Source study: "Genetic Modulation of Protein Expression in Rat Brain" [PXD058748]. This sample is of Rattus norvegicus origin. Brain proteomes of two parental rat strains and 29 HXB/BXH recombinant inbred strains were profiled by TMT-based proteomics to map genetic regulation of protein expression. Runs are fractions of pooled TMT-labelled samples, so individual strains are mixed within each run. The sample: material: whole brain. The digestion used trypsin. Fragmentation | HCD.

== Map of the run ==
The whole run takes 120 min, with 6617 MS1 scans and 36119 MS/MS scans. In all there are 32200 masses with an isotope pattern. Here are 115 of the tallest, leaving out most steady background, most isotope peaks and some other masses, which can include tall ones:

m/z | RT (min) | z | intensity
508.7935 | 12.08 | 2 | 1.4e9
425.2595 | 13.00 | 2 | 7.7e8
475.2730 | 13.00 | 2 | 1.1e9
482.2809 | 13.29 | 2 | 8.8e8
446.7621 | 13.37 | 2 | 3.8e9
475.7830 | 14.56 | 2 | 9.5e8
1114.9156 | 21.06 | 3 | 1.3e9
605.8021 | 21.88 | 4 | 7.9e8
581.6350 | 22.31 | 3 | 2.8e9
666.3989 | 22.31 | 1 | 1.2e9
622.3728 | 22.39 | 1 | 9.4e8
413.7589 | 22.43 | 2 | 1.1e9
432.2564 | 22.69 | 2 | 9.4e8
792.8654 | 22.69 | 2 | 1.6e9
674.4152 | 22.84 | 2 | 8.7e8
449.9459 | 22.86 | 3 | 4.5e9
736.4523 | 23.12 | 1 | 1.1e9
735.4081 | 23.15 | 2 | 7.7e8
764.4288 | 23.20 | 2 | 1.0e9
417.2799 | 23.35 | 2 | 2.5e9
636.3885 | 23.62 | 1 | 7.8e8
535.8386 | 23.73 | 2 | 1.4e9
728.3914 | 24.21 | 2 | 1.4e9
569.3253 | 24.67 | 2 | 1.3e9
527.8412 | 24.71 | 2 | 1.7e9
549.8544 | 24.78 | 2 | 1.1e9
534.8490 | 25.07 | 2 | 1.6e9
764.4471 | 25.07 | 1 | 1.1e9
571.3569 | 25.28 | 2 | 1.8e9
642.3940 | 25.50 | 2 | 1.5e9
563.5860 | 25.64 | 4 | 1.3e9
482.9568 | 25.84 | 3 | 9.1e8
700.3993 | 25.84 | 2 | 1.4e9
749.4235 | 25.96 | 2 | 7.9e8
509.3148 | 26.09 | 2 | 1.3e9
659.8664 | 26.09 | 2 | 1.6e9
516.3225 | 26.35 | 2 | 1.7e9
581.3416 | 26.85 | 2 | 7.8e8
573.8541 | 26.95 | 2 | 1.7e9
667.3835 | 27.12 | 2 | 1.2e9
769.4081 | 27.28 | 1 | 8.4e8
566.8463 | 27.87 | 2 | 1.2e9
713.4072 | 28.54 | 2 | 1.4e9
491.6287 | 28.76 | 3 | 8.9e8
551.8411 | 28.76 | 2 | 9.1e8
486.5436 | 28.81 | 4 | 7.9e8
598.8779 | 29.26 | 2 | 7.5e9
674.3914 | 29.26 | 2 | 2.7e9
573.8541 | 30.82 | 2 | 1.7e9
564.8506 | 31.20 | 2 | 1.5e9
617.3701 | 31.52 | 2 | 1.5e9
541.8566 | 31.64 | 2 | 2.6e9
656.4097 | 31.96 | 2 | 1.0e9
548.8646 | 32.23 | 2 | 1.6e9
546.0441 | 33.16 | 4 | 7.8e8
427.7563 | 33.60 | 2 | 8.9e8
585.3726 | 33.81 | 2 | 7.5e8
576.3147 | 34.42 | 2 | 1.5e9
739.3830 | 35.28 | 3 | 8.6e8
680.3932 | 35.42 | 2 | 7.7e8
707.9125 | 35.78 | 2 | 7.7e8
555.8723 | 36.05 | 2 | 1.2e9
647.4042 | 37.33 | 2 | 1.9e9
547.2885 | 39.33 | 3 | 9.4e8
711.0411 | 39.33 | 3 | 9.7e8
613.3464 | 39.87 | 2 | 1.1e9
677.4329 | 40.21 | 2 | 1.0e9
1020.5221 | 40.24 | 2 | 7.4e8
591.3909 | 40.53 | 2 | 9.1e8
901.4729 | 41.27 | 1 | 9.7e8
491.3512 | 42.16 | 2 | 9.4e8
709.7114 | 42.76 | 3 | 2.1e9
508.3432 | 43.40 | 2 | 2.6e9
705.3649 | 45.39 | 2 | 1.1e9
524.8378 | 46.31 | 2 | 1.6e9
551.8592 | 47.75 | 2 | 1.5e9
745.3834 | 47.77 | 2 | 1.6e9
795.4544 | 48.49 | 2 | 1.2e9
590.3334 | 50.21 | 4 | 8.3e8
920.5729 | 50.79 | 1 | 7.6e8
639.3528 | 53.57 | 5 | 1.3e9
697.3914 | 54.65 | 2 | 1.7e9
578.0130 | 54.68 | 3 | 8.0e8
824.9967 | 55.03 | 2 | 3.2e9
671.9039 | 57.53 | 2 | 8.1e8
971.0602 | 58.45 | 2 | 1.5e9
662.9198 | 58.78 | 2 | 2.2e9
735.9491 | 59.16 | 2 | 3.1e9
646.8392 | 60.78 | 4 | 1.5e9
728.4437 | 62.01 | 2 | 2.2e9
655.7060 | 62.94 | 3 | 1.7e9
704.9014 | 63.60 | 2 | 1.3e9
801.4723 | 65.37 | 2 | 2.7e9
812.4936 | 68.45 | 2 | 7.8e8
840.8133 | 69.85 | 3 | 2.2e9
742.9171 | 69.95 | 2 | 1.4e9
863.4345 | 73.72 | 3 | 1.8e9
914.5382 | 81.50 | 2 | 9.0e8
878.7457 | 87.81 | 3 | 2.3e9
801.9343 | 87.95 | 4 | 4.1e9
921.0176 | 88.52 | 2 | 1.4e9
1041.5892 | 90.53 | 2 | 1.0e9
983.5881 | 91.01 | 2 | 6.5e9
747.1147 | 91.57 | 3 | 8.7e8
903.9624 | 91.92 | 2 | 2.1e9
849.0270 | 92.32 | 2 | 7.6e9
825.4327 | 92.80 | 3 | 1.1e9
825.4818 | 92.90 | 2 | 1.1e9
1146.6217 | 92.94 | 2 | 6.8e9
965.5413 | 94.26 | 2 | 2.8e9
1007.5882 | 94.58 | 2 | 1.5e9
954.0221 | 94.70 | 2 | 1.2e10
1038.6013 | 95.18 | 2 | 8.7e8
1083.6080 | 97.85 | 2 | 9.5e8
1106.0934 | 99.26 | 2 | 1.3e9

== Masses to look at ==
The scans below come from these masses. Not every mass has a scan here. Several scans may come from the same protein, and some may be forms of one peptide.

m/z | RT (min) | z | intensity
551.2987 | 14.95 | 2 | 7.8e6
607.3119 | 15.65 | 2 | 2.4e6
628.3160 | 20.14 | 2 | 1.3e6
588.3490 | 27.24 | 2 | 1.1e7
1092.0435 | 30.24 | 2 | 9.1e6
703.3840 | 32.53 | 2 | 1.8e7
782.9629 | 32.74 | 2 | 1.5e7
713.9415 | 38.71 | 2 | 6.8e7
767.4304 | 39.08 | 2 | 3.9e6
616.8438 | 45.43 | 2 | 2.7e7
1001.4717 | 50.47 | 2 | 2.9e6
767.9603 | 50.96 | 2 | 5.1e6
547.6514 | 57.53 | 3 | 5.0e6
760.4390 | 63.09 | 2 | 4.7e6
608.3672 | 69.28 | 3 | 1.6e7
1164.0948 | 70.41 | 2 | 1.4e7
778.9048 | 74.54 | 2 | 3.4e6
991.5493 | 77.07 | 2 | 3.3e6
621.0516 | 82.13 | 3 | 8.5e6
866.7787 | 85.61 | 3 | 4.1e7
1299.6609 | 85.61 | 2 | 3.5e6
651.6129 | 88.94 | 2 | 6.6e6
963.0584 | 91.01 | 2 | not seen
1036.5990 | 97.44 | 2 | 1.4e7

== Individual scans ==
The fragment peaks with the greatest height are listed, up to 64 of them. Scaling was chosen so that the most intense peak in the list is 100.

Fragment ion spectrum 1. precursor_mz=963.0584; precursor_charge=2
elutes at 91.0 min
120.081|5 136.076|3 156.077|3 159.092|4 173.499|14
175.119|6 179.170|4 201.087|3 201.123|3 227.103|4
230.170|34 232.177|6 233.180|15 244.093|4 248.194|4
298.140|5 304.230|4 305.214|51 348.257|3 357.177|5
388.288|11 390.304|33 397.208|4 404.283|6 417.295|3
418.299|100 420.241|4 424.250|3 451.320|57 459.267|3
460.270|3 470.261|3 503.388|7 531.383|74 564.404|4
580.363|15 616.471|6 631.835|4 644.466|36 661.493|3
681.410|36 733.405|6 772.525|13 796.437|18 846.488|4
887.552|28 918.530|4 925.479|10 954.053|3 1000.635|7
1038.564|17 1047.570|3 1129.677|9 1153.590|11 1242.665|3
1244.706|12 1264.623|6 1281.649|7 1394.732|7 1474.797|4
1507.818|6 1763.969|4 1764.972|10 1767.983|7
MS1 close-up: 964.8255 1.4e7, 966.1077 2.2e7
Top hit: [TMTpro]-LLIQDLEDTEK[TMTpro]
Confidence: 99%
Annotated peaks:
- 244.093: internal QD
- 305.214: cleaved tag
- 357.177: internal IQD
- 390.304: a1
- 418.299: b1
- 451.320: y1
- 470.261: internal LIQD
- 503.388: a2
- 531.383: b2
- 580.363: y2
- 616.471: a3
- 644.466: b3
- 681.410: y3
- 772.525: b4
- 796.437: y4
- 887.552: b5
- 925.479: y5
- 954.053: parent-H2O^2
- 1000.635: b6
- 1038.564: y6
- 1129.677: b7
- 1153.590: y7
- 1244.706: b8
- 1264.623: y8-NH3
- 1281.649: y8
- 1394.732: y9
- 1474.797: b10
- 1507.818: y10

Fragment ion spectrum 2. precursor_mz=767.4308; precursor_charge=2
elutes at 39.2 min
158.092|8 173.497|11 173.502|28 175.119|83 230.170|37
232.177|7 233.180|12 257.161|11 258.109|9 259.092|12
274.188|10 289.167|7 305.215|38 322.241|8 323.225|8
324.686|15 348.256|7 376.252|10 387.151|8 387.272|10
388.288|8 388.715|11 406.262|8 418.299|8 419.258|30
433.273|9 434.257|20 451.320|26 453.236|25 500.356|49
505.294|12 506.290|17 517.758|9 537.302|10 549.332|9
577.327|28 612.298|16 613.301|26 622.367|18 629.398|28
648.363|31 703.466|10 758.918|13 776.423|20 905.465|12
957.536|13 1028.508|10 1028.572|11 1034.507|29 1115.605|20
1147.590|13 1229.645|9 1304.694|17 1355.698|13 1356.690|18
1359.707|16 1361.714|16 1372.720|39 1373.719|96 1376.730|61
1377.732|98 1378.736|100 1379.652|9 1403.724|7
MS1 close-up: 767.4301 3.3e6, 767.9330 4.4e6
Top hit: [TMTpro]-NSAAQEELLVR
Confidence: 99%
Annotated peaks:
- 158.092: y1-NH3
- 175.119: y1
- 257.161: y2-NH3
- 274.188: y2
- 305.215: cleaved tag
- 387.151: internal QEE
- 387.272: y3
- 419.258: b1
- 500.356: y4
- 506.290: b2
- 549.332: a3
- 577.327: b3
- 629.398: y5
- 648.363: b4
- 758.918: parent-NH3^2
- 776.423: b5
- 905.465: b6
- 957.536: y8
- 1028.572: y9
- 1034.507: b7
- 1115.605: y10
- 1147.590: b8

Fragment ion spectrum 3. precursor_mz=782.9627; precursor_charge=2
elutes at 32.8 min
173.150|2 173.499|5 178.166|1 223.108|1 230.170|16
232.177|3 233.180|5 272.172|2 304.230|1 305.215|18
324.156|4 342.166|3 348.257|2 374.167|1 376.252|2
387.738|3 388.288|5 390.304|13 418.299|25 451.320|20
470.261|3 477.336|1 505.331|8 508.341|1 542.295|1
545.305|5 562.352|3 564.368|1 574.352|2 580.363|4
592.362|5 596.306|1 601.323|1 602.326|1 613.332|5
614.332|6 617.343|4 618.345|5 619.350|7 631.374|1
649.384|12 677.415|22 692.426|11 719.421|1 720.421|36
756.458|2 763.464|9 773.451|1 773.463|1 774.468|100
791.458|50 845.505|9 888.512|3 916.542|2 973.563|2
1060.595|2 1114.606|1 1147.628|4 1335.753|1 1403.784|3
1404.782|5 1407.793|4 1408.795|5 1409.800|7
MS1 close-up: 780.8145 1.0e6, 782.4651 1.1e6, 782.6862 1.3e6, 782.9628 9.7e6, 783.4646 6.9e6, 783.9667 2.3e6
Top hit: [TMTpro]-LSSGAAPPEK[TMTpro]
Confidence: 99%
Annotated peaks:
- 305.215: cleaved tag
- 324.156: internal PPE
- 390.304: a1
- 418.299: b1
- 451.320: y1
- 477.336: a2
- 505.331: b2
- 562.352: y2-H2O
- 564.368: a3
- 574.352: b3-H2O
- 580.363: y2
- 592.362: b3
- 631.374: b4-H2O
- 649.384: b4
- 677.415: y3
- 692.426: a5
- 720.421: b5
- 756.458: y4-H2O
- 763.464: a6
- 773.451: b6-H2O
- 774.468: y4
- 791.458: b6
- 845.505: y5
- 888.512: b7
- 916.542: y6
- 973.563: y7
- 1060.595: y8
- 1114.606: b9
- 1147.628: y9

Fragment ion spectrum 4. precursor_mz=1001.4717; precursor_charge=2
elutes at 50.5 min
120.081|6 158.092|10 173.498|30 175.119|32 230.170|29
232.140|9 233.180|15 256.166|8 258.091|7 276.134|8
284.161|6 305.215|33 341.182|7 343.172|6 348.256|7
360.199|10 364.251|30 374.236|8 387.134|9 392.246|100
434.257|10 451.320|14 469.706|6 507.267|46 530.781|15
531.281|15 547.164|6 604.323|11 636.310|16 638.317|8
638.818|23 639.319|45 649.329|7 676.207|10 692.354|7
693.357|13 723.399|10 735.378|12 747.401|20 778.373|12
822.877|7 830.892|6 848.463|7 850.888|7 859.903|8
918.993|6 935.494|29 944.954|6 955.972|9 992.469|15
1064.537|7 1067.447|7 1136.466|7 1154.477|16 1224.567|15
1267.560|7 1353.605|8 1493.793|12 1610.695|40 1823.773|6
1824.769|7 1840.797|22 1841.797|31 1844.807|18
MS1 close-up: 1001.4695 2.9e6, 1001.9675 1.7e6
Top hit: [TMTpro]-SPC[Carbamidomethyl]EC[Carbamidomethyl]ESLVEFQGR
Confidence: 99%
Annotated peaks:
- 120.081: imm F
- 158.092: y1-NH3
- 175.119: y1
- 232.140: y2
- 258.091: internal PC[Carbamidomethyl]
- 276.134: internal FQ
- 305.215: cleaved tag
- 343.172: y3-NH3
- 360.199: y3
- 364.251: a1
- 387.134: internal PC[Carbamidomethyl]E
- 392.246: b1
- 507.267: y4
- 547.164: internal PC[Carbamidomethyl]EC[Carbamidomethyl]
- 636.310: y5
- 649.329: b3
- 676.207: internal PC[Carbamidomethyl]EC[Carbamidomethyl]E
- 735.378: y6
- 778.373: b4
- 848.463: y7
- 935.494: y8
- 992.469: parent-H2O^2
- 1064.537: y9
- 1067.447: b6
- 1136.466: b7-H2O
- 1154.477: b7
- 1224.567: y10
- 1267.560: b8
- 1353.605: y11
- 1610.695: y13

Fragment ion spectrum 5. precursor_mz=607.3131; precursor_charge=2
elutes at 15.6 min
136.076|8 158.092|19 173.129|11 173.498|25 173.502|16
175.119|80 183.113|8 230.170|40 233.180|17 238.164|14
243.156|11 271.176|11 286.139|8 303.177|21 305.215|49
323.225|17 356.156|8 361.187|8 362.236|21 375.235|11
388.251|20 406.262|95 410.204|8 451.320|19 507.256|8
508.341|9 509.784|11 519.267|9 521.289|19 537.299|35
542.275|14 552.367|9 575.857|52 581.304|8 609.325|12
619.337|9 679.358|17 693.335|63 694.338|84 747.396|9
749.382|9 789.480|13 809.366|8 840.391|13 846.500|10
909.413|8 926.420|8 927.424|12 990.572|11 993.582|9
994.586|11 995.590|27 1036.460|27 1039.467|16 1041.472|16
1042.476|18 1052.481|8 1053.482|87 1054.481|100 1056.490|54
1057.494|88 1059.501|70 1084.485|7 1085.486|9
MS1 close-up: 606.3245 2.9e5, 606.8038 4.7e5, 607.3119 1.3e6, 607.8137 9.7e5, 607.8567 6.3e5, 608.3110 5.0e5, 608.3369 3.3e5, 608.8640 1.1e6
Top hit: [TMTpro]-TDSAC[Carbamidomethyl]SLR
Confidence: 98%
Annotated peaks:
- 158.092: y1-NH3
- 175.119: y1
- 271.176: y2-NH3
- 305.215: cleaved tag
- 375.235: y3
- 406.262: b1
- 521.289: b2
- 679.358: b4
- 693.335: y6
- 926.420: b6

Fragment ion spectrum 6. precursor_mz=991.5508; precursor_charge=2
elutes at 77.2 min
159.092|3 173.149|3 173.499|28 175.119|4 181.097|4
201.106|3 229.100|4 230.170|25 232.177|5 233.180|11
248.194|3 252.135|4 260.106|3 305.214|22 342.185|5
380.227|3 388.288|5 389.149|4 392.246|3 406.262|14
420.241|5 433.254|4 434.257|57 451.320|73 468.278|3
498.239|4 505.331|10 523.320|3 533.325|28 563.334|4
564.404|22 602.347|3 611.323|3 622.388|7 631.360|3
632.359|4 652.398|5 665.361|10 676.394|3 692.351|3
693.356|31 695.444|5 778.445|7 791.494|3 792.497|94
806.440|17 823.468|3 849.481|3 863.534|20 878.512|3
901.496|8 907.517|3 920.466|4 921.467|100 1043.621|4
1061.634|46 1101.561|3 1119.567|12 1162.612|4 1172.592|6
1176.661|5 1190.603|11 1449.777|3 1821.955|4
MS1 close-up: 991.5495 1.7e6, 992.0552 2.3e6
Top hit: [TMTpro]-EVC[Carbamidomethyl]LDPTAPMIK[TMTpro]
Confidence: 99%
Annotated peaks:
- 201.106: internal PM-CO
- 229.100: internal PM
- 260.106: internal VC[Carbamidomethyl]
- 305.214: cleaved tag
- 342.185: internal PMI
- 389.149: internal C[Carbamidomethyl]LD
- 406.262: a1
- 434.257: b1
- 451.320: y1
- 498.239: internal PTAPM
- 505.331: a2
- 533.325: b2
- 564.404: y2
- 611.323: internal PTAPMI
- 665.361: a3
- 693.356: b3
- 695.444: y3
- 778.445: a4
- 792.497: y4
- 806.440: b4
- 863.534: y5
- 921.467: b5
- 1043.621: y7-H2O
- 1061.634: y7
- 1101.561: b7-H2O
- 1119.567: b7
- 1162.612: a8
- 1172.592: b8-H2O
- 1176.661: y8
- 1190.603: b8
- 1449.777: y10

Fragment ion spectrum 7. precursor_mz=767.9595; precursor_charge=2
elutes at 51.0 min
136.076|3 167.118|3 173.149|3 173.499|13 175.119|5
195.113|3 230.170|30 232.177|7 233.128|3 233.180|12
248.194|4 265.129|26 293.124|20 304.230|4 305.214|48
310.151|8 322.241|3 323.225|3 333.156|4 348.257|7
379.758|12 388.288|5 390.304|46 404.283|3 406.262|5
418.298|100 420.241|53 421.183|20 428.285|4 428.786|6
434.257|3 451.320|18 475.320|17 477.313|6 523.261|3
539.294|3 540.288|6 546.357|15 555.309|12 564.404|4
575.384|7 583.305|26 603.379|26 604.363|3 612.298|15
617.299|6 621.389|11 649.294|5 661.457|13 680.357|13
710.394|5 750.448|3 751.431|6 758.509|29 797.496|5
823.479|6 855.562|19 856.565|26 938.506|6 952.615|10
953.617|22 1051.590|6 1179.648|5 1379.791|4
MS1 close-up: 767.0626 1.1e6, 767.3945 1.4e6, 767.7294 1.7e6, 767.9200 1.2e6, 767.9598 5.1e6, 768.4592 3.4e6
Top hit: [TMTpro]-DYPPPPLK[TMTpro]
Confidence: 99%
Annotated peaks:
- 136.076: imm Y
- 305.214: cleaved tag
- 379.758: y4^2
- 420.241: b1
- 428.285: y5^2
- 451.320: y1
- 555.309: a2
- 564.404: y2
- 583.305: b2
- 661.457: y3
- 680.357: b3
- 758.509: y4
- 855.562: y5
- 952.615: y6

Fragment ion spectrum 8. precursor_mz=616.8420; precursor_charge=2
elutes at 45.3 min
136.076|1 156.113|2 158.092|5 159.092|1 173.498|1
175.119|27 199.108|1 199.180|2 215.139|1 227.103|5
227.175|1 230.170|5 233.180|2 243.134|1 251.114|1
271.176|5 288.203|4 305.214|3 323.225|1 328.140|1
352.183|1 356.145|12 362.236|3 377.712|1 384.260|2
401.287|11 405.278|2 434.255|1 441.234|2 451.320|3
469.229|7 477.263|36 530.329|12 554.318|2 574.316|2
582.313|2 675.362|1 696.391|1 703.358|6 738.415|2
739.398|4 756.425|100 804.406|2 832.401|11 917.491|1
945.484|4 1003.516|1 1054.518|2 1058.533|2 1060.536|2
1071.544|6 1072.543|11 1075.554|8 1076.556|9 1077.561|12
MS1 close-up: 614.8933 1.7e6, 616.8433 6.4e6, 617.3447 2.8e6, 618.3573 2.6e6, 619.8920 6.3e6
Top hit: [TMTpro]-GDPEELLR
Confidence: 99%
Annotated peaks:
- 158.092: y1-NH3
- 175.119: y1
- 199.108: internal PE-CO
- 199.180: internal LL-CO
- 215.139: internal EL-CO
- 227.103: internal PE
- 227.175: internal LL
- 243.134: internal EL
- 271.176: y2-NH3
- 288.203: y2
- 305.214: cleaved tag
- 356.145: internal PEE
- 362.236: b1
- 384.260: y3-NH3
- 401.287: y3
- 469.229: internal PEEL
- 477.263: b2
- 530.329: y4
- 574.316: b3
- 582.313: internal PEELL
- 675.362: a4
- 703.358: b4
- 738.415: y6-H2O
- 739.398: y6-NH3
- 756.425: y6
- 804.406: a5
- 832.401: b5
- 917.491: a6
- 945.484: b6

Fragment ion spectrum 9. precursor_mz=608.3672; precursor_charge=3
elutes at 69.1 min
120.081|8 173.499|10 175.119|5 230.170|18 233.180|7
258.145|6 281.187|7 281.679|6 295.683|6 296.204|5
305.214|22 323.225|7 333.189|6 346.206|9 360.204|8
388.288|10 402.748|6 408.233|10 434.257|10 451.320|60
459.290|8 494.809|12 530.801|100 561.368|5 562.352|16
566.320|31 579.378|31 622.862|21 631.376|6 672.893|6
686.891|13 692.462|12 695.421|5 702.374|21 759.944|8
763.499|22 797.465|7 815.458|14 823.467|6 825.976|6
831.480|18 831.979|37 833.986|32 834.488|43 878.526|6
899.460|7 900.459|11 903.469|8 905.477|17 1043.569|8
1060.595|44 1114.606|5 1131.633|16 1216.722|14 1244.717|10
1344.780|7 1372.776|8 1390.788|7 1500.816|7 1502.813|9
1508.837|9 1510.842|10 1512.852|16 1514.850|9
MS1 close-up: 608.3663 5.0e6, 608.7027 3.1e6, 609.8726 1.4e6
Top hit: [TMTpro]-EREILDALQK[TMTpro]
Confidence: 99%
Annotated peaks:
- 281.679: y2-NH3^2
- 295.683: b2^2
- 305.214: cleaved tag
- 360.204: b3^2
- 408.233: b4-NH3^2
- 434.257: b1
- 451.320: y1
- 530.801: b6^2
- 561.368: y2-H2O
- 562.352: y2-NH3
- 566.320: b7^2
- 579.378: y2
- 622.862: b8^2
- 686.891: b9^2
- 692.462: y3
- 695.421: y9^2
- 702.374: b3-NH3
- 763.499: y4
- 815.458: b4-NH3
- 878.526: y5
- 1043.569: b6-NH3
- 1060.595: b6
- 1114.606: b7-NH3
- 1131.633: b7
- 1216.722: a8
- 1244.717: b8
- 1344.780: a9
- 1372.776: b9

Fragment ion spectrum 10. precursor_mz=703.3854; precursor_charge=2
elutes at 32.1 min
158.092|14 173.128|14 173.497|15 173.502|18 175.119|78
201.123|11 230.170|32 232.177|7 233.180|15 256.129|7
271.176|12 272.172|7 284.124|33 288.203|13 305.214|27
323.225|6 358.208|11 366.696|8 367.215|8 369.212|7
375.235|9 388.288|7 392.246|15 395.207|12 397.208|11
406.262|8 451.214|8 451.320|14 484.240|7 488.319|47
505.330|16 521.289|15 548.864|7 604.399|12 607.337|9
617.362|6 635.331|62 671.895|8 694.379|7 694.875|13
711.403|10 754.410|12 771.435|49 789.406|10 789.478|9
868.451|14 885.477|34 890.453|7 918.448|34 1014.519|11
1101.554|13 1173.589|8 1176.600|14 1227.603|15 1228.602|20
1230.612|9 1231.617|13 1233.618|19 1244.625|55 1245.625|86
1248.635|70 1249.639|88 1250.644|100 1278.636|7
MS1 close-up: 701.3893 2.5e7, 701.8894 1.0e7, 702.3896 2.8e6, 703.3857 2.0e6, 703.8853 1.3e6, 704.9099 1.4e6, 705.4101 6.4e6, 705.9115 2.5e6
Top hit: [TMTpro]-SENPGEISLR
Confidence: 99%
Annotated peaks:
- 158.092: y1-NH3
- 175.119: y1
- 271.176: y2-NH3
- 284.124: internal PGE
- 288.203: y2
- 305.214: cleaved tag
- 358.208: y3-NH3
- 375.235: y3
- 392.246: b1
- 397.208: internal PGEI
- 484.240: internal PGEIS
- 488.319: y4
- 521.289: b2
- 607.337: a3
- 617.362: y5
- 635.331: b3
- 694.379: parent-H2O^2
- 694.875: parent-NH3^2
- 754.410: y7-NH3
- 771.435: y7
- 789.406: b5
- 868.451: y8-NH3
- 885.477: y8
- 890.453: a6
- 918.448: b6
- 1014.519: y9

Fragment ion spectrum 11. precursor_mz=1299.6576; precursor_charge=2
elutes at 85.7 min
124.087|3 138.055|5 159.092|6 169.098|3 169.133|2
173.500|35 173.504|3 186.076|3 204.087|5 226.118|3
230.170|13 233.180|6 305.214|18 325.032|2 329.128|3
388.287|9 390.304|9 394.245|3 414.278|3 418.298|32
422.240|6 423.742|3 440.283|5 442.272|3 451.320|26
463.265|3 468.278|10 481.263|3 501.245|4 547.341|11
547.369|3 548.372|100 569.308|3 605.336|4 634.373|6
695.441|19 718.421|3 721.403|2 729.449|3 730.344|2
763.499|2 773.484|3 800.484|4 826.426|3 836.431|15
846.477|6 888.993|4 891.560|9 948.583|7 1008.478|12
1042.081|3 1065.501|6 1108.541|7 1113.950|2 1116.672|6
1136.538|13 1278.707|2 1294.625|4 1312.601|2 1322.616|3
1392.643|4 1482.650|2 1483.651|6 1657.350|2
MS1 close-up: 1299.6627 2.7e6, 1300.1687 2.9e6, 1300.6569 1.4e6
Top hit: [TMTpro]-LESSDGDGAWC[Carbamidomethyl]PAGPVFPK[TMTpro]
Confidence: 99%
Annotated peaks:
- 159.092: imm W
- 169.098: internal PA
- 226.118: internal PAG
- 305.214: cleaved tag
- 329.128: internal C[Carbamidomethyl]PA
- 390.304: a1
- 418.298: b1
- 422.240: internal PAGPV
- 451.320: y1
- 547.341: b2
- 548.372: y2
- 569.308: internal PAGPVF
- 634.373: b3
- 695.441: y3
- 721.403: b4
- 836.431: b5
- 891.560: y5
- 948.583: y6
- 1008.478: b7
- 1065.501: b8
- 1108.541: a9
- 1116.672: y8
- 1136.538: b9
- 1294.625: a10
- 1322.616: b10
- 1482.650: b11

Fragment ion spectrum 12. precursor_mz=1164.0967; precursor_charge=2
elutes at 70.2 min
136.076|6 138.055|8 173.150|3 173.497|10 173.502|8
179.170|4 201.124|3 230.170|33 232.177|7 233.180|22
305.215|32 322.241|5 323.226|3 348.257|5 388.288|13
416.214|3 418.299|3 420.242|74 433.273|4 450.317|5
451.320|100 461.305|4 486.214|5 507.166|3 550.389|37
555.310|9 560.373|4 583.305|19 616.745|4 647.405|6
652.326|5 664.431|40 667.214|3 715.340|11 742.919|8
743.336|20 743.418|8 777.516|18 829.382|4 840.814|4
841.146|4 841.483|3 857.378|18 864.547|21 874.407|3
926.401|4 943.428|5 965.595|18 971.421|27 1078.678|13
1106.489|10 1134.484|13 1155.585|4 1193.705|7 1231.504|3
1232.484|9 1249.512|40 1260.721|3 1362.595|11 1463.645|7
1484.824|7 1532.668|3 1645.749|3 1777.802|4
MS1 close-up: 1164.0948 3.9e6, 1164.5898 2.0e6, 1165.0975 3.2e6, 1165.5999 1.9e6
Top hit: [TMTpro]-DYC[Carbamidomethyl]NNYDLTSLNVK[TMTpro]
Confidence: 99%
Annotated peaks:
- 136.076: imm Y
- 201.124: internal SL
- 305.215: cleaved tag
- 416.214: internal TSLN
- 420.242: b1
- 451.320: y1
- 550.389: y2
- 555.310: a2
- 583.305: b2
- 647.405: y3-NH3
- 664.431: y3
- 715.340: a3
- 743.336: b3
- 777.516: y4
- 829.382: a4
- 857.378: b4
- 864.547: y5
- 943.428: a5
- 965.595: y6
- 971.421: b5
- 1078.678: y7
- 1106.489: a6
- 1134.484: b6
- 1155.585: parent-NH3^2
- 1193.705: y8
- 1231.504: b7-H2O
- 1232.484: b7-NH3
- 1249.512: b7
- 1362.595: b8
- 1463.645: b9
- 1532.668: b10-H2O
- 1645.749: b11-H2O
- 1777.802: b12

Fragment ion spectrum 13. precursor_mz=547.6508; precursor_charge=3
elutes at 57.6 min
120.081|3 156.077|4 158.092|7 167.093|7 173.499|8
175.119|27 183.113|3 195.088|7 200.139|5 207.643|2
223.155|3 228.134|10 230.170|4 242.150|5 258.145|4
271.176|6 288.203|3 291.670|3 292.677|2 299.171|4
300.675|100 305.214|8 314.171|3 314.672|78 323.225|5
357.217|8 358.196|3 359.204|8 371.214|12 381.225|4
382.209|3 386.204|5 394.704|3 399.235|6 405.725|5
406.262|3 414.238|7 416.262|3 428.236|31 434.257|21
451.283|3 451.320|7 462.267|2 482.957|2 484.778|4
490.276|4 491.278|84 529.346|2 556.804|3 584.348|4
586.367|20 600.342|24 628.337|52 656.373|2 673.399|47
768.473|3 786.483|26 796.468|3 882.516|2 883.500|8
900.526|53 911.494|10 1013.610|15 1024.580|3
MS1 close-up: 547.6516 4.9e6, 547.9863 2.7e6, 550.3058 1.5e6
Top hit: [TMTpro]-EGHINLSGLQLR
Confidence: 99%
Annotated peaks:
- 158.092: y1-NH3
- 167.093: internal GH-CO
- 175.119: y1
- 195.088: internal GH
- 200.139: internal IN-CO
- 228.134: internal IN
- 242.150: internal LQ
- 258.145: internal LSG
- 271.176: y2-NH3
- 288.203: y2
- 299.171: internal GLQ
- 305.214: cleaved tag
- 314.672: b3^2
- 371.214: b4^2
- 386.204: internal SGLQ
- 399.235: y3-NH3
- 406.262: a1
- 416.262: y3
- 428.236: b5^2
- 434.257: b1
- 484.778: b6^2
- 491.278: b2
- 529.346: y4
- 556.804: b8^2
- 586.367: y5
- 600.342: a3
- 628.337: b3
- 656.373: y6-NH3
- 673.399: y6
- 768.473: y7-H2O
- 786.483: y7
- 882.516: y8-H2O
- 883.500: y8-NH3
- 900.526: y8
- 1013.610: y9

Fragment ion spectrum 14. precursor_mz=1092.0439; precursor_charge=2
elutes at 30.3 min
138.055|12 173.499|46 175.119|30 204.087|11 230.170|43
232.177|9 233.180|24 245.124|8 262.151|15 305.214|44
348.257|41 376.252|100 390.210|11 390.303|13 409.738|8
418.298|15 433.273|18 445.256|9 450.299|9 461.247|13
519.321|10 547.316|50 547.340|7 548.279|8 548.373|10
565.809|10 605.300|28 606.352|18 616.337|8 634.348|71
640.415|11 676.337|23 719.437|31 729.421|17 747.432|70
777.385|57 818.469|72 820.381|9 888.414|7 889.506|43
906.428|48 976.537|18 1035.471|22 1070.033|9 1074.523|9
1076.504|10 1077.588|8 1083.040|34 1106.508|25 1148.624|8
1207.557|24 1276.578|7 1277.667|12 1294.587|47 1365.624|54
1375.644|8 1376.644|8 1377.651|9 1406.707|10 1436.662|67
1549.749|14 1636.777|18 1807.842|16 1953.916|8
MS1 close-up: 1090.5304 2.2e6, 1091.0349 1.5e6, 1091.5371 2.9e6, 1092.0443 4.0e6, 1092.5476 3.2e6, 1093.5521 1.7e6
Top hit: [TMTpro]-AGNSLAASTAEETAGSAQSR
Confidence: 99%
Annotated peaks:
- 175.119: y1
- 245.124: y2-NH3
- 262.151: y2
- 305.214: cleaved tag
- 348.257: a1
- 376.252: b1
- 390.210: y3
- 433.273: b2
- 461.247: y4
- 519.321: a3
- 547.316: b3
- 548.279: y5
- 605.300: y6
- 606.352: a4
- 616.337: b4-H2O
- 634.348: b4
- 676.337: y7
- 719.437: a5
- 729.421: b5-H2O
- 747.432: b5
- 777.385: y8
- 818.469: b6
- 888.414: y9-H2O
- 889.506: b7
- 906.428: y9
- 976.537: b8
- 1035.471: y10
- 1077.588: b9
- 1083.040: parent-H2O^2
- 1106.508: y11
- 1148.624: b10
- 1207.557: y12
- 1276.578: y13-H2O
- 1277.667: b11
- 1294.587: y13
- 1365.624: y14
- 1406.707: b12
- 1436.662: y15
- 1549.749: y16
- 1636.777: y17
- 1807.842: y19

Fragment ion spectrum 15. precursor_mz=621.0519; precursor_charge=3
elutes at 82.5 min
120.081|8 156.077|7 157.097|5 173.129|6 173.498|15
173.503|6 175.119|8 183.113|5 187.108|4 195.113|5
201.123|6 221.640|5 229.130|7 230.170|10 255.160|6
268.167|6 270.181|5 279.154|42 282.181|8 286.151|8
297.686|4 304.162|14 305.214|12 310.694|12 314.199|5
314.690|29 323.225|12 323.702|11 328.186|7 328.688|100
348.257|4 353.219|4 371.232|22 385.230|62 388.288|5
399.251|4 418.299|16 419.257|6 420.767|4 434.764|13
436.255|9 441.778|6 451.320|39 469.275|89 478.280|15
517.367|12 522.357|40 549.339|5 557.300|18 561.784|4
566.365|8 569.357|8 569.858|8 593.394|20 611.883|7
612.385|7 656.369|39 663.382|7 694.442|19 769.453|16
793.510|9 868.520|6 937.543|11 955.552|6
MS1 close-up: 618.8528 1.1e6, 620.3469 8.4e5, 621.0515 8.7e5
Top hit: [TMTpro]-HDVIVSIVTAAK[TMTpro]
Confidence: 99%
Annotated peaks:
- 173.129: internal SI-CO
- 183.113: internal SI-H2O
- 187.108: internal VS
- 201.123: internal SI
- 221.640: b1^2
- 279.154: b2^2
- 305.214: cleaved tag
- 328.186: internal DVI
- 328.688: b3^2
- 385.230: b4^2
- 434.764: b5^2
- 451.320: y1
- 469.275: b6-H2O^2
- 478.280: b6^2
- 522.357: y2
- 557.300: b2
- 593.394: y3
- 656.369: b3
- 694.442: y4
- 769.453: b4
- 793.510: y5
- 868.520: b5
- 937.543: b6-H2O
- 955.552: b6

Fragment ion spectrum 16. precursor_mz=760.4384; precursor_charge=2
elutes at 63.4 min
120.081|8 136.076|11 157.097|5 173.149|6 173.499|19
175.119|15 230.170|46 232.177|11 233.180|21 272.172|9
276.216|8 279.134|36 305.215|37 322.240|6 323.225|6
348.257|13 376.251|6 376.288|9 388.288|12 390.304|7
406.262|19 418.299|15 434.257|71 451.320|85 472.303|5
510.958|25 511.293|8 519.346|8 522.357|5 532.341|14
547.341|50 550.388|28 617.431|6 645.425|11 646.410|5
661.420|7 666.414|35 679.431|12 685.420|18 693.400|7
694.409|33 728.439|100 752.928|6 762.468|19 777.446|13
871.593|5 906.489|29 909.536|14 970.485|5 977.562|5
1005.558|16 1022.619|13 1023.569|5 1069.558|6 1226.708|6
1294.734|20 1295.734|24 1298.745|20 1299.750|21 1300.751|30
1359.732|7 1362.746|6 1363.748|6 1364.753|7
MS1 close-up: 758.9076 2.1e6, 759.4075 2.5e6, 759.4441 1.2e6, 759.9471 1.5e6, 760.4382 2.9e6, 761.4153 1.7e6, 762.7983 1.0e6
Top hit: [TMTpro]-ELFM[Oxidation]EVK[TMTpro]
Confidence: 99%
Annotated peaks:
- 120.081: imm F
- 305.215: cleaved tag
- 406.262: a1
- 434.257: b1
- 451.320: y1
- 519.346: a2
- 547.341: b2
- 550.388: y2
- 661.420: y3-H2O
- 666.414: a3
- 679.431: y3
- 694.409: b3
- 728.439: parent-CH4SO^2
- 762.468: y4-CH4SO
- 777.446: b4-CH4SO
- 906.489: b5-CH4SO
- 909.536: y5-CH4SO
- 970.485: b5
- 1005.558: b6-CH4SO
- 1022.619: y6-CH4SO
- 1069.558: b6

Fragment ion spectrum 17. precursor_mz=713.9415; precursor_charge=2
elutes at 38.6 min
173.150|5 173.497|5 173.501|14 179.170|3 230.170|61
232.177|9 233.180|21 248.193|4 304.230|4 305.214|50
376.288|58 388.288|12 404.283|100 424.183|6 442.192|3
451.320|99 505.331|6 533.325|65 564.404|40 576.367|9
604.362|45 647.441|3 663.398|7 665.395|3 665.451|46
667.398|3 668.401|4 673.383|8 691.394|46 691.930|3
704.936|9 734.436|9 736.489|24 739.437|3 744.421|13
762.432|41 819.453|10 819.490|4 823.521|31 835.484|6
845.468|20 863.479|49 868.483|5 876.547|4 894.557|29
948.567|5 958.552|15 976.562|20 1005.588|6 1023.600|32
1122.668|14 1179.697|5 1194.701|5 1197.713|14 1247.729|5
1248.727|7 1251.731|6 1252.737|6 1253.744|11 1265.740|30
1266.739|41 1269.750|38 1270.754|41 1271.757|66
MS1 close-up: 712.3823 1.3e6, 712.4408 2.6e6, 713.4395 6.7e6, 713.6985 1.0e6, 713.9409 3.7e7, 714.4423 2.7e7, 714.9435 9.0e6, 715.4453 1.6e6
Top hit: [TMTpro]-VEASATLK[TMTpro]
Confidence: 99%
Annotated peaks:
- 305.214: cleaved tag
- 376.288: a1
- 404.283: b1
- 451.320: y1
- 505.331: a2
- 533.325: b2
- 564.404: y2
- 576.367: a3
- 604.362: b3
- 647.441: y3-H2O
- 663.398: a4
- 665.451: y3
- 673.383: b4-H2O
- 691.394: b4
- 704.936: parent-H2O^2
- 734.436: a5
- 736.489: y4
- 744.421: b5-H2O
- 762.432: b5
- 823.521: y5
- 835.484: a6
- 845.468: b6-H2O
- 863.479: b6
- 876.547: y6-H2O
- 894.557: y6
- 948.567: a7
- 958.552: b7-H2O
- 976.562: b7
- 1005.588: y7-H2O
- 1023.600: y7

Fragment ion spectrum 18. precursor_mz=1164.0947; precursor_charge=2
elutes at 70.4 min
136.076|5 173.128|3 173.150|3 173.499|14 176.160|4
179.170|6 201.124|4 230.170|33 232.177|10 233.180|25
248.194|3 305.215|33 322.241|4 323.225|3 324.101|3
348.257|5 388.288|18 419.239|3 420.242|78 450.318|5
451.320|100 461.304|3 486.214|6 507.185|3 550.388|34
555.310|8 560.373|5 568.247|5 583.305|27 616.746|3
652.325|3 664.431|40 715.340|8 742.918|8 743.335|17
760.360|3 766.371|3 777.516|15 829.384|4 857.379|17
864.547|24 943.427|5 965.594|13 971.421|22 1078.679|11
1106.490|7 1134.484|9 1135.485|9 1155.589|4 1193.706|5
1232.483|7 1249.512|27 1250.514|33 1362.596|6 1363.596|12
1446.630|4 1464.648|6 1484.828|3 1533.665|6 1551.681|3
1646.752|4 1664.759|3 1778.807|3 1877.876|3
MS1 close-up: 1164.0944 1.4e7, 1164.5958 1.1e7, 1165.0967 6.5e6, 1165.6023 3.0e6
Same precursor as scan 12 and at about the same time. The peaks in common include that scan's y1, y2, y3, y4, y5, y6, y7 and y8.
Top hit: [TMTpro]-DYC[Carbamidomethyl]NNYDLTSLNVK[TMTpro]
Confidence: 99%
Annotated peaks:
- 136.076: imm Y
- 173.128: internal SL-CO
- 201.124: internal SL
- 305.215: cleaved tag
- 324.101: internal YC[Carbamidomethyl]
- 420.242: b1
- 451.320: y1
- 507.185: internal NNYD
- 550.388: y2
- 555.310: a2
- 583.305: b2
- 664.431: y3
- 715.340: a3
- 743.335: b3
- 777.516: y4
- 829.384: a4
- 857.379: b4
- 864.547: y5
- 943.427: a5
- 965.594: y6
- 971.421: b5
- 1078.679: y7
- 1106.490: a6
- 1134.484: b6
- 1135.485: b6 isotope
- 1155.589: parent-NH3^2
- 1193.706: y8
- 1232.483: b7-NH3
- 1249.512: b7
- 1250.514: b7 isotope
- 1362.596: b8

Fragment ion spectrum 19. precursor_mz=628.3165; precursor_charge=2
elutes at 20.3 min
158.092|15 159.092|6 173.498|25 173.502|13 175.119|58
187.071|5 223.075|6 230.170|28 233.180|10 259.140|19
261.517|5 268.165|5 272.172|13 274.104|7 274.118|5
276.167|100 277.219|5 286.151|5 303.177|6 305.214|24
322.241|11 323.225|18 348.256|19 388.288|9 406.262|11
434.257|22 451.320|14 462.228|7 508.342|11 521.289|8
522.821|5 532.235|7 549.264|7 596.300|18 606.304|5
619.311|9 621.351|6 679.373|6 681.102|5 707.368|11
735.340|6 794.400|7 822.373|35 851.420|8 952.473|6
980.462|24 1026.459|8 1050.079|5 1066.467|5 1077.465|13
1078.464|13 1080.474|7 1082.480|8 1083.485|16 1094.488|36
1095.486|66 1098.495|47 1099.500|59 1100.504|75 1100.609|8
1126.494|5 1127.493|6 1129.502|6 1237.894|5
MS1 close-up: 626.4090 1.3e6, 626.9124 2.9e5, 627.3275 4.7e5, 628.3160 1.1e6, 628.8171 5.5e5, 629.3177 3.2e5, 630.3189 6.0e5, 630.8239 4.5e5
Top hit: [TMTpro]-ESWSGETR
Confidence: 99%
Annotated peaks:
- 158.092: y1-NH3
- 159.092: imm W
- 175.119: y1
- 259.140: y2-NH3
- 274.104: internal SGE
- 276.167: y2
- 305.214: cleaved tag
- 406.262: a1
- 434.257: b1
- 462.228: y4
- 521.289: b2
- 532.235: y5-NH3
- 549.264: y5
- 619.311: parent-H2O^2
- 679.373: a3
- 707.368: b3
- 735.340: y6
- 794.400: b4
- 822.373: y7
- 851.420: b5
- 952.473: a6
- 980.462: b6

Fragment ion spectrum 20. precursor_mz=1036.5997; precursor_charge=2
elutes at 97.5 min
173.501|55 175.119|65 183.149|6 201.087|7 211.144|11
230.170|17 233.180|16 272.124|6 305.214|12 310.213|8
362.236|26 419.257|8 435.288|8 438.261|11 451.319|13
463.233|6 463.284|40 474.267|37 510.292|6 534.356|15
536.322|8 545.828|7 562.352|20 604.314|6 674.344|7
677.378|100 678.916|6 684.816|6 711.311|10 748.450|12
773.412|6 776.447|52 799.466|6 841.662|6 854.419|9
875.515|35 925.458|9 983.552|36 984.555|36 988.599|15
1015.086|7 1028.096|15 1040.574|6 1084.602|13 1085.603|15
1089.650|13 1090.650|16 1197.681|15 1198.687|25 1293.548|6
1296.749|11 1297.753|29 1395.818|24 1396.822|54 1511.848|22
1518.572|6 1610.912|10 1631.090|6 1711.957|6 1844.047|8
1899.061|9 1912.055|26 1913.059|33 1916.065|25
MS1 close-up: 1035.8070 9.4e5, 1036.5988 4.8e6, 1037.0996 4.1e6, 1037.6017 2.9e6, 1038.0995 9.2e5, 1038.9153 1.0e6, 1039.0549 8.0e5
Top hit: [TMTpro]-GTVDVVLTPLVAEALDR
Confidence: 99%
Annotated peaks:
- 175.119: y1
- 183.149: internal PL-CO
- 201.087: internal AE
- 211.144: internal PL
- 272.124: internal AEA
- 305.214: cleaved tag
- 310.213: internal PLV
- 362.236: b1
- 435.288: a2
- 463.284: b2
- 474.267: y4
- 510.292: internal PLVAE
- 534.356: a3
- 562.352: b3
- 674.344: y6
- 677.378: b4
- 748.450: a5
- 773.412: y7
- 776.447: b5
- 875.515: b6
- 983.552: y9
- 984.555: y9 isotope
- 988.599: b7
- 1084.602: y10
- 1085.603: y10 isotope
- 1089.650: b8
- 1090.650: b8 isotope
- 1197.681: y11
- 1296.749: y12
- 1395.818: y13

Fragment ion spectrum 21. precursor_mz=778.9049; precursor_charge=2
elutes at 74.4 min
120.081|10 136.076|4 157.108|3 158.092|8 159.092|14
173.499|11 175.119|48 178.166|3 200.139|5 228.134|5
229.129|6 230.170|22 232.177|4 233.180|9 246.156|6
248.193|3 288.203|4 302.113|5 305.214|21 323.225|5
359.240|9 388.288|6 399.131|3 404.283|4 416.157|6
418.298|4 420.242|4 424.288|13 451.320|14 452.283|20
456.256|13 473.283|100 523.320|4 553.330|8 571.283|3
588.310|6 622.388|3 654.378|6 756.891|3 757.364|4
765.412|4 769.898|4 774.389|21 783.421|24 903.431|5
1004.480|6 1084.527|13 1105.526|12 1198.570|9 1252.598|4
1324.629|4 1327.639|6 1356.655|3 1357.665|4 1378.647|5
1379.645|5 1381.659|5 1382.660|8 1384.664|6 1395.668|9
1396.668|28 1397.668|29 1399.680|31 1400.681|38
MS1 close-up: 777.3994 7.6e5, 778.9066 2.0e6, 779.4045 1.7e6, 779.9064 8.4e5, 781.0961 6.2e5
Top hit: [TMTpro]-FTTEWDNLAR
Confidence: 99%
Annotated peaks:
- 120.081: imm F
- 157.108: y1-H2O
- 158.092: y1-NH3
- 159.092: imm W
- 175.119: y1
- 200.139: internal NL-CO
- 228.134: internal NL
- 229.129: y2-NH3
- 246.156: y2
- 302.113: internal WD
- 305.214: cleaved tag
- 359.240: y3
- 416.157: internal WDN
- 424.288: a1
- 452.283: b1
- 456.256: y4-NH3
- 473.283: y4
- 553.330: b2
- 571.283: y5-NH3
- 588.310: y5
- 654.378: b3
- 757.364: y6-NH3
- 765.412: b4-H2O
- 769.898: parent-H2O^2
- 774.389: y6
- 783.421: b4
- 903.431: y7
- 1004.480: y8
- 1084.527: b6
- 1105.526: y9
- 1198.570: b7

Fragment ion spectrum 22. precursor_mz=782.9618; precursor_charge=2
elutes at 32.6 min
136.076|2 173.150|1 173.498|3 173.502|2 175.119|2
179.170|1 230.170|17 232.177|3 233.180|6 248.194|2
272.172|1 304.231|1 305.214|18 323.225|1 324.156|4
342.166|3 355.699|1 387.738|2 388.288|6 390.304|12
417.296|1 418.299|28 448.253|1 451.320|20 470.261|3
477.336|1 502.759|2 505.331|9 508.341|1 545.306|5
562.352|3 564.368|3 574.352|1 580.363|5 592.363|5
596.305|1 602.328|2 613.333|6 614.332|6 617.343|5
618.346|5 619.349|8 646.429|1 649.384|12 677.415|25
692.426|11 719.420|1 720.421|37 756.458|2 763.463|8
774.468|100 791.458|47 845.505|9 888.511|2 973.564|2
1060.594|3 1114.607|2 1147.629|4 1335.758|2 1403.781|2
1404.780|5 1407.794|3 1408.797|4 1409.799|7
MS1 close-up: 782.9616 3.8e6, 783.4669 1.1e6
Same precursor as scan 3 and at about the same time. The peaks in common include scan 3's y1, y2, y3, y4, y5, y7, y8 and y9.
Top hit: [TMTpro]-LSSGAAPPEK[TMTpro]
Confidence: 99%
Annotated peaks:
- 305.214: cleaved tag
- 324.156: internal PPE
- 390.304: a1
- 418.299: b1
- 451.320: y1
- 477.336: a2
- 505.331: b2
- 562.352: y2-H2O
- 564.368: a3
- 574.352: b3-H2O
- 580.363: y2
- 592.363: b3
- 649.384: b4
- 677.415: y3
- 692.426: a5
- 720.421: b5
- 756.458: y4-H2O
- 763.463: a6
- 774.468: y4
- 791.458: b6
- 845.505: y5
- 888.511: b7
- 973.564: y7
- 1060.594: y8
- 1114.607: b9
- 1147.629: y9

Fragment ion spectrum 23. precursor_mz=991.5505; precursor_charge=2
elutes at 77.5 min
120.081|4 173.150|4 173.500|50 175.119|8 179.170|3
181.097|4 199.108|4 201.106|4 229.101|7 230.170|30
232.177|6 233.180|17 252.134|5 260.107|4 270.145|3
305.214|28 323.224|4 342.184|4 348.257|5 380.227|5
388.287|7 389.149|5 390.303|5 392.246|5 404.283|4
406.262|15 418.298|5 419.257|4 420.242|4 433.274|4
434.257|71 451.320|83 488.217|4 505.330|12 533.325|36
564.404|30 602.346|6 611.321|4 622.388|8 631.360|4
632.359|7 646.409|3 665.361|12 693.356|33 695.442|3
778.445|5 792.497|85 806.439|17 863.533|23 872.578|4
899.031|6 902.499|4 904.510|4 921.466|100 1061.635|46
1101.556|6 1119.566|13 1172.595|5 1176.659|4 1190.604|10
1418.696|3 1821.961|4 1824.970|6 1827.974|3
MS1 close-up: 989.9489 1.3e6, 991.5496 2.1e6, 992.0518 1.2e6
The same precursor as scan 6 and at about the same time. Recurring here: that scan's b8, y1, y2, y3, y4, y5, y7 and y8.
Top hit: [TMTpro]-EVC[Carbamidomethyl]LDPTAPMIK[TMTpro]
Confidence: 99%
Annotated peaks:
- 181.097: internal PT-H2O
- 199.108: internal PT
- 201.106: internal PM-CO
- 229.101: internal PM
- 252.134: internal PTA-H2O
- 260.107: internal VC[Carbamidomethyl]
- 270.145: internal PTA
- 305.214: cleaved tag
- 342.184: internal PMI
- 389.149: internal C[Carbamidomethyl]LD
- 406.262: a1
- 434.257: b1
- 451.320: y1
- 488.217: internal VC[Carbamidomethyl]LD
- 505.330: a2
- 533.325: b2
- 564.404: y2
- 611.321: internal PTAPMI
- 665.361: a3
- 693.356: b3
- 695.442: y3
- 778.445: a4
- 792.497: y4
- 806.439: b4
- 863.533: y5
- 921.466: b5
- 1061.635: y7
- 1101.556: b7-H2O
- 1119.566: b7
- 1172.595: b8-H2O
- 1176.659: y8
- 1190.604: b8
- 1418.696: b10

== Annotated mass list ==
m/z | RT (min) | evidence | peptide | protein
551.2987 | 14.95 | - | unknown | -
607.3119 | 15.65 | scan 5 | [TMTpro]-TDSAC[Carbamidomethyl]SLR | Syne1
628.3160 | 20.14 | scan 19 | [TMTpro]-ESWSGETR | Rbm6
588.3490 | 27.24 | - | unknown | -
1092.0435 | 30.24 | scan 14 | [TMTpro]-AGNSLAASTAEETAGSAQSR | Lamb2
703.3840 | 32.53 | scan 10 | [TMTpro]-SENPGEISLR | Snx18
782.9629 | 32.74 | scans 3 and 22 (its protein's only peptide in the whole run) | [TMTpro]-LSSGAAPPEK[TMTpro] | Syap1 (rests on one peptide)
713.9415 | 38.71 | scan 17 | [TMTpro]-VEASATLK[TMTpro] | Caskin1
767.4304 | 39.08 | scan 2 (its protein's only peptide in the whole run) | [TMTpro]-NSAAQEELLVR | Gfod2 (rests on one peptide)
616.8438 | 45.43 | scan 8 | [TMTpro]-GDPEELLR | Syne1
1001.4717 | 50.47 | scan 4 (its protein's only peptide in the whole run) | [TMTpro]-SPC[Carbamidomethyl]EC[Carbamidomethyl]ESLVEFQGR | Matrilin-4 (A6JX79) (rests on one peptide)
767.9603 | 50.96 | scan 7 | [TMTpro]-DYPPPPLK[TMTpro] | Rbm6
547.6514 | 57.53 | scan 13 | [TMTpro]-EGHINLSGLQLR | Bltp1
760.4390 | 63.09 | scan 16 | [TMTpro]-ELFM[Oxidation]EVK[TMTpro] | Syne1
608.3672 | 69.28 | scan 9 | [TMTpro]-EREILDALQK[TMTpro] | Syne1
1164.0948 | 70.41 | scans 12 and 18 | [TMTpro]-DYC[Carbamidomethyl]NNYDLTSLNVK[TMTpro] | Caskin1
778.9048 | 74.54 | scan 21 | [TMTpro]-FTTEWDNLAR | Syne1
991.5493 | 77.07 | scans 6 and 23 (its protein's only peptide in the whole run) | [TMTpro]-EVC[Carbamidomethyl]LDPTAPMIK[TMTpro] | Ppbp (rests on one peptide)
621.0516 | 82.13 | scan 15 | [TMTpro]-HDVIVSIVTAAK[TMTpro] | Pds5b
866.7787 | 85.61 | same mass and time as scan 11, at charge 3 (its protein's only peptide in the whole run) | [TMTpro]-LESSDGDGAWC[Carbamidomethyl]PAGPVFPK[TMTpro] | Ddr1 (rests on one peptide)
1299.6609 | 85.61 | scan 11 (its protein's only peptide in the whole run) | [TMTpro]-LESSDGDGAWC[Carbamidomethyl]PAGPVFPK[TMTpro] | Ddr1 (rests on one peptide)
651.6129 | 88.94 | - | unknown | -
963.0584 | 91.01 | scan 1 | [TMTpro]-LLIQDLEDTEK[TMTpro] | Syne1
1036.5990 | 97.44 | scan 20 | [TMTpro]-GTVDVVLTPLVAEALDR | Bltp1

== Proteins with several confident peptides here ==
- Scans 1, 5, 8, 9, 16 and 21: 6 peptides of Spectrin repeat containing nuclear envelope protein 1 (Syne1, A0ABK0LEP2). These scans cover residues 682-688, 734-744, 944-951, 2990-2999, 4244-4253 and 8075-8082 of its 8820 residues.
- Scans 7 and 19: 2 peptides of RNA binding motif protein 6 (Rbm6, A0A8I6A326). These scans cover residues 30-37 and 641-648 of its 1120 residues.
- Scans 12, 17 and 18: 2 peptides of Caskin-1 (Caskin1, Q8VHK2). These scans cover residues 291-304 and 1119-1126 of its 1430 residues.
- Scans 13 and 20: 2 peptides of Bridge-like lipid transfer protein family member 1 (Bltp1, F1LVK0). These scans cover residues 882-893 and 1623-1639 of its 5042 residues.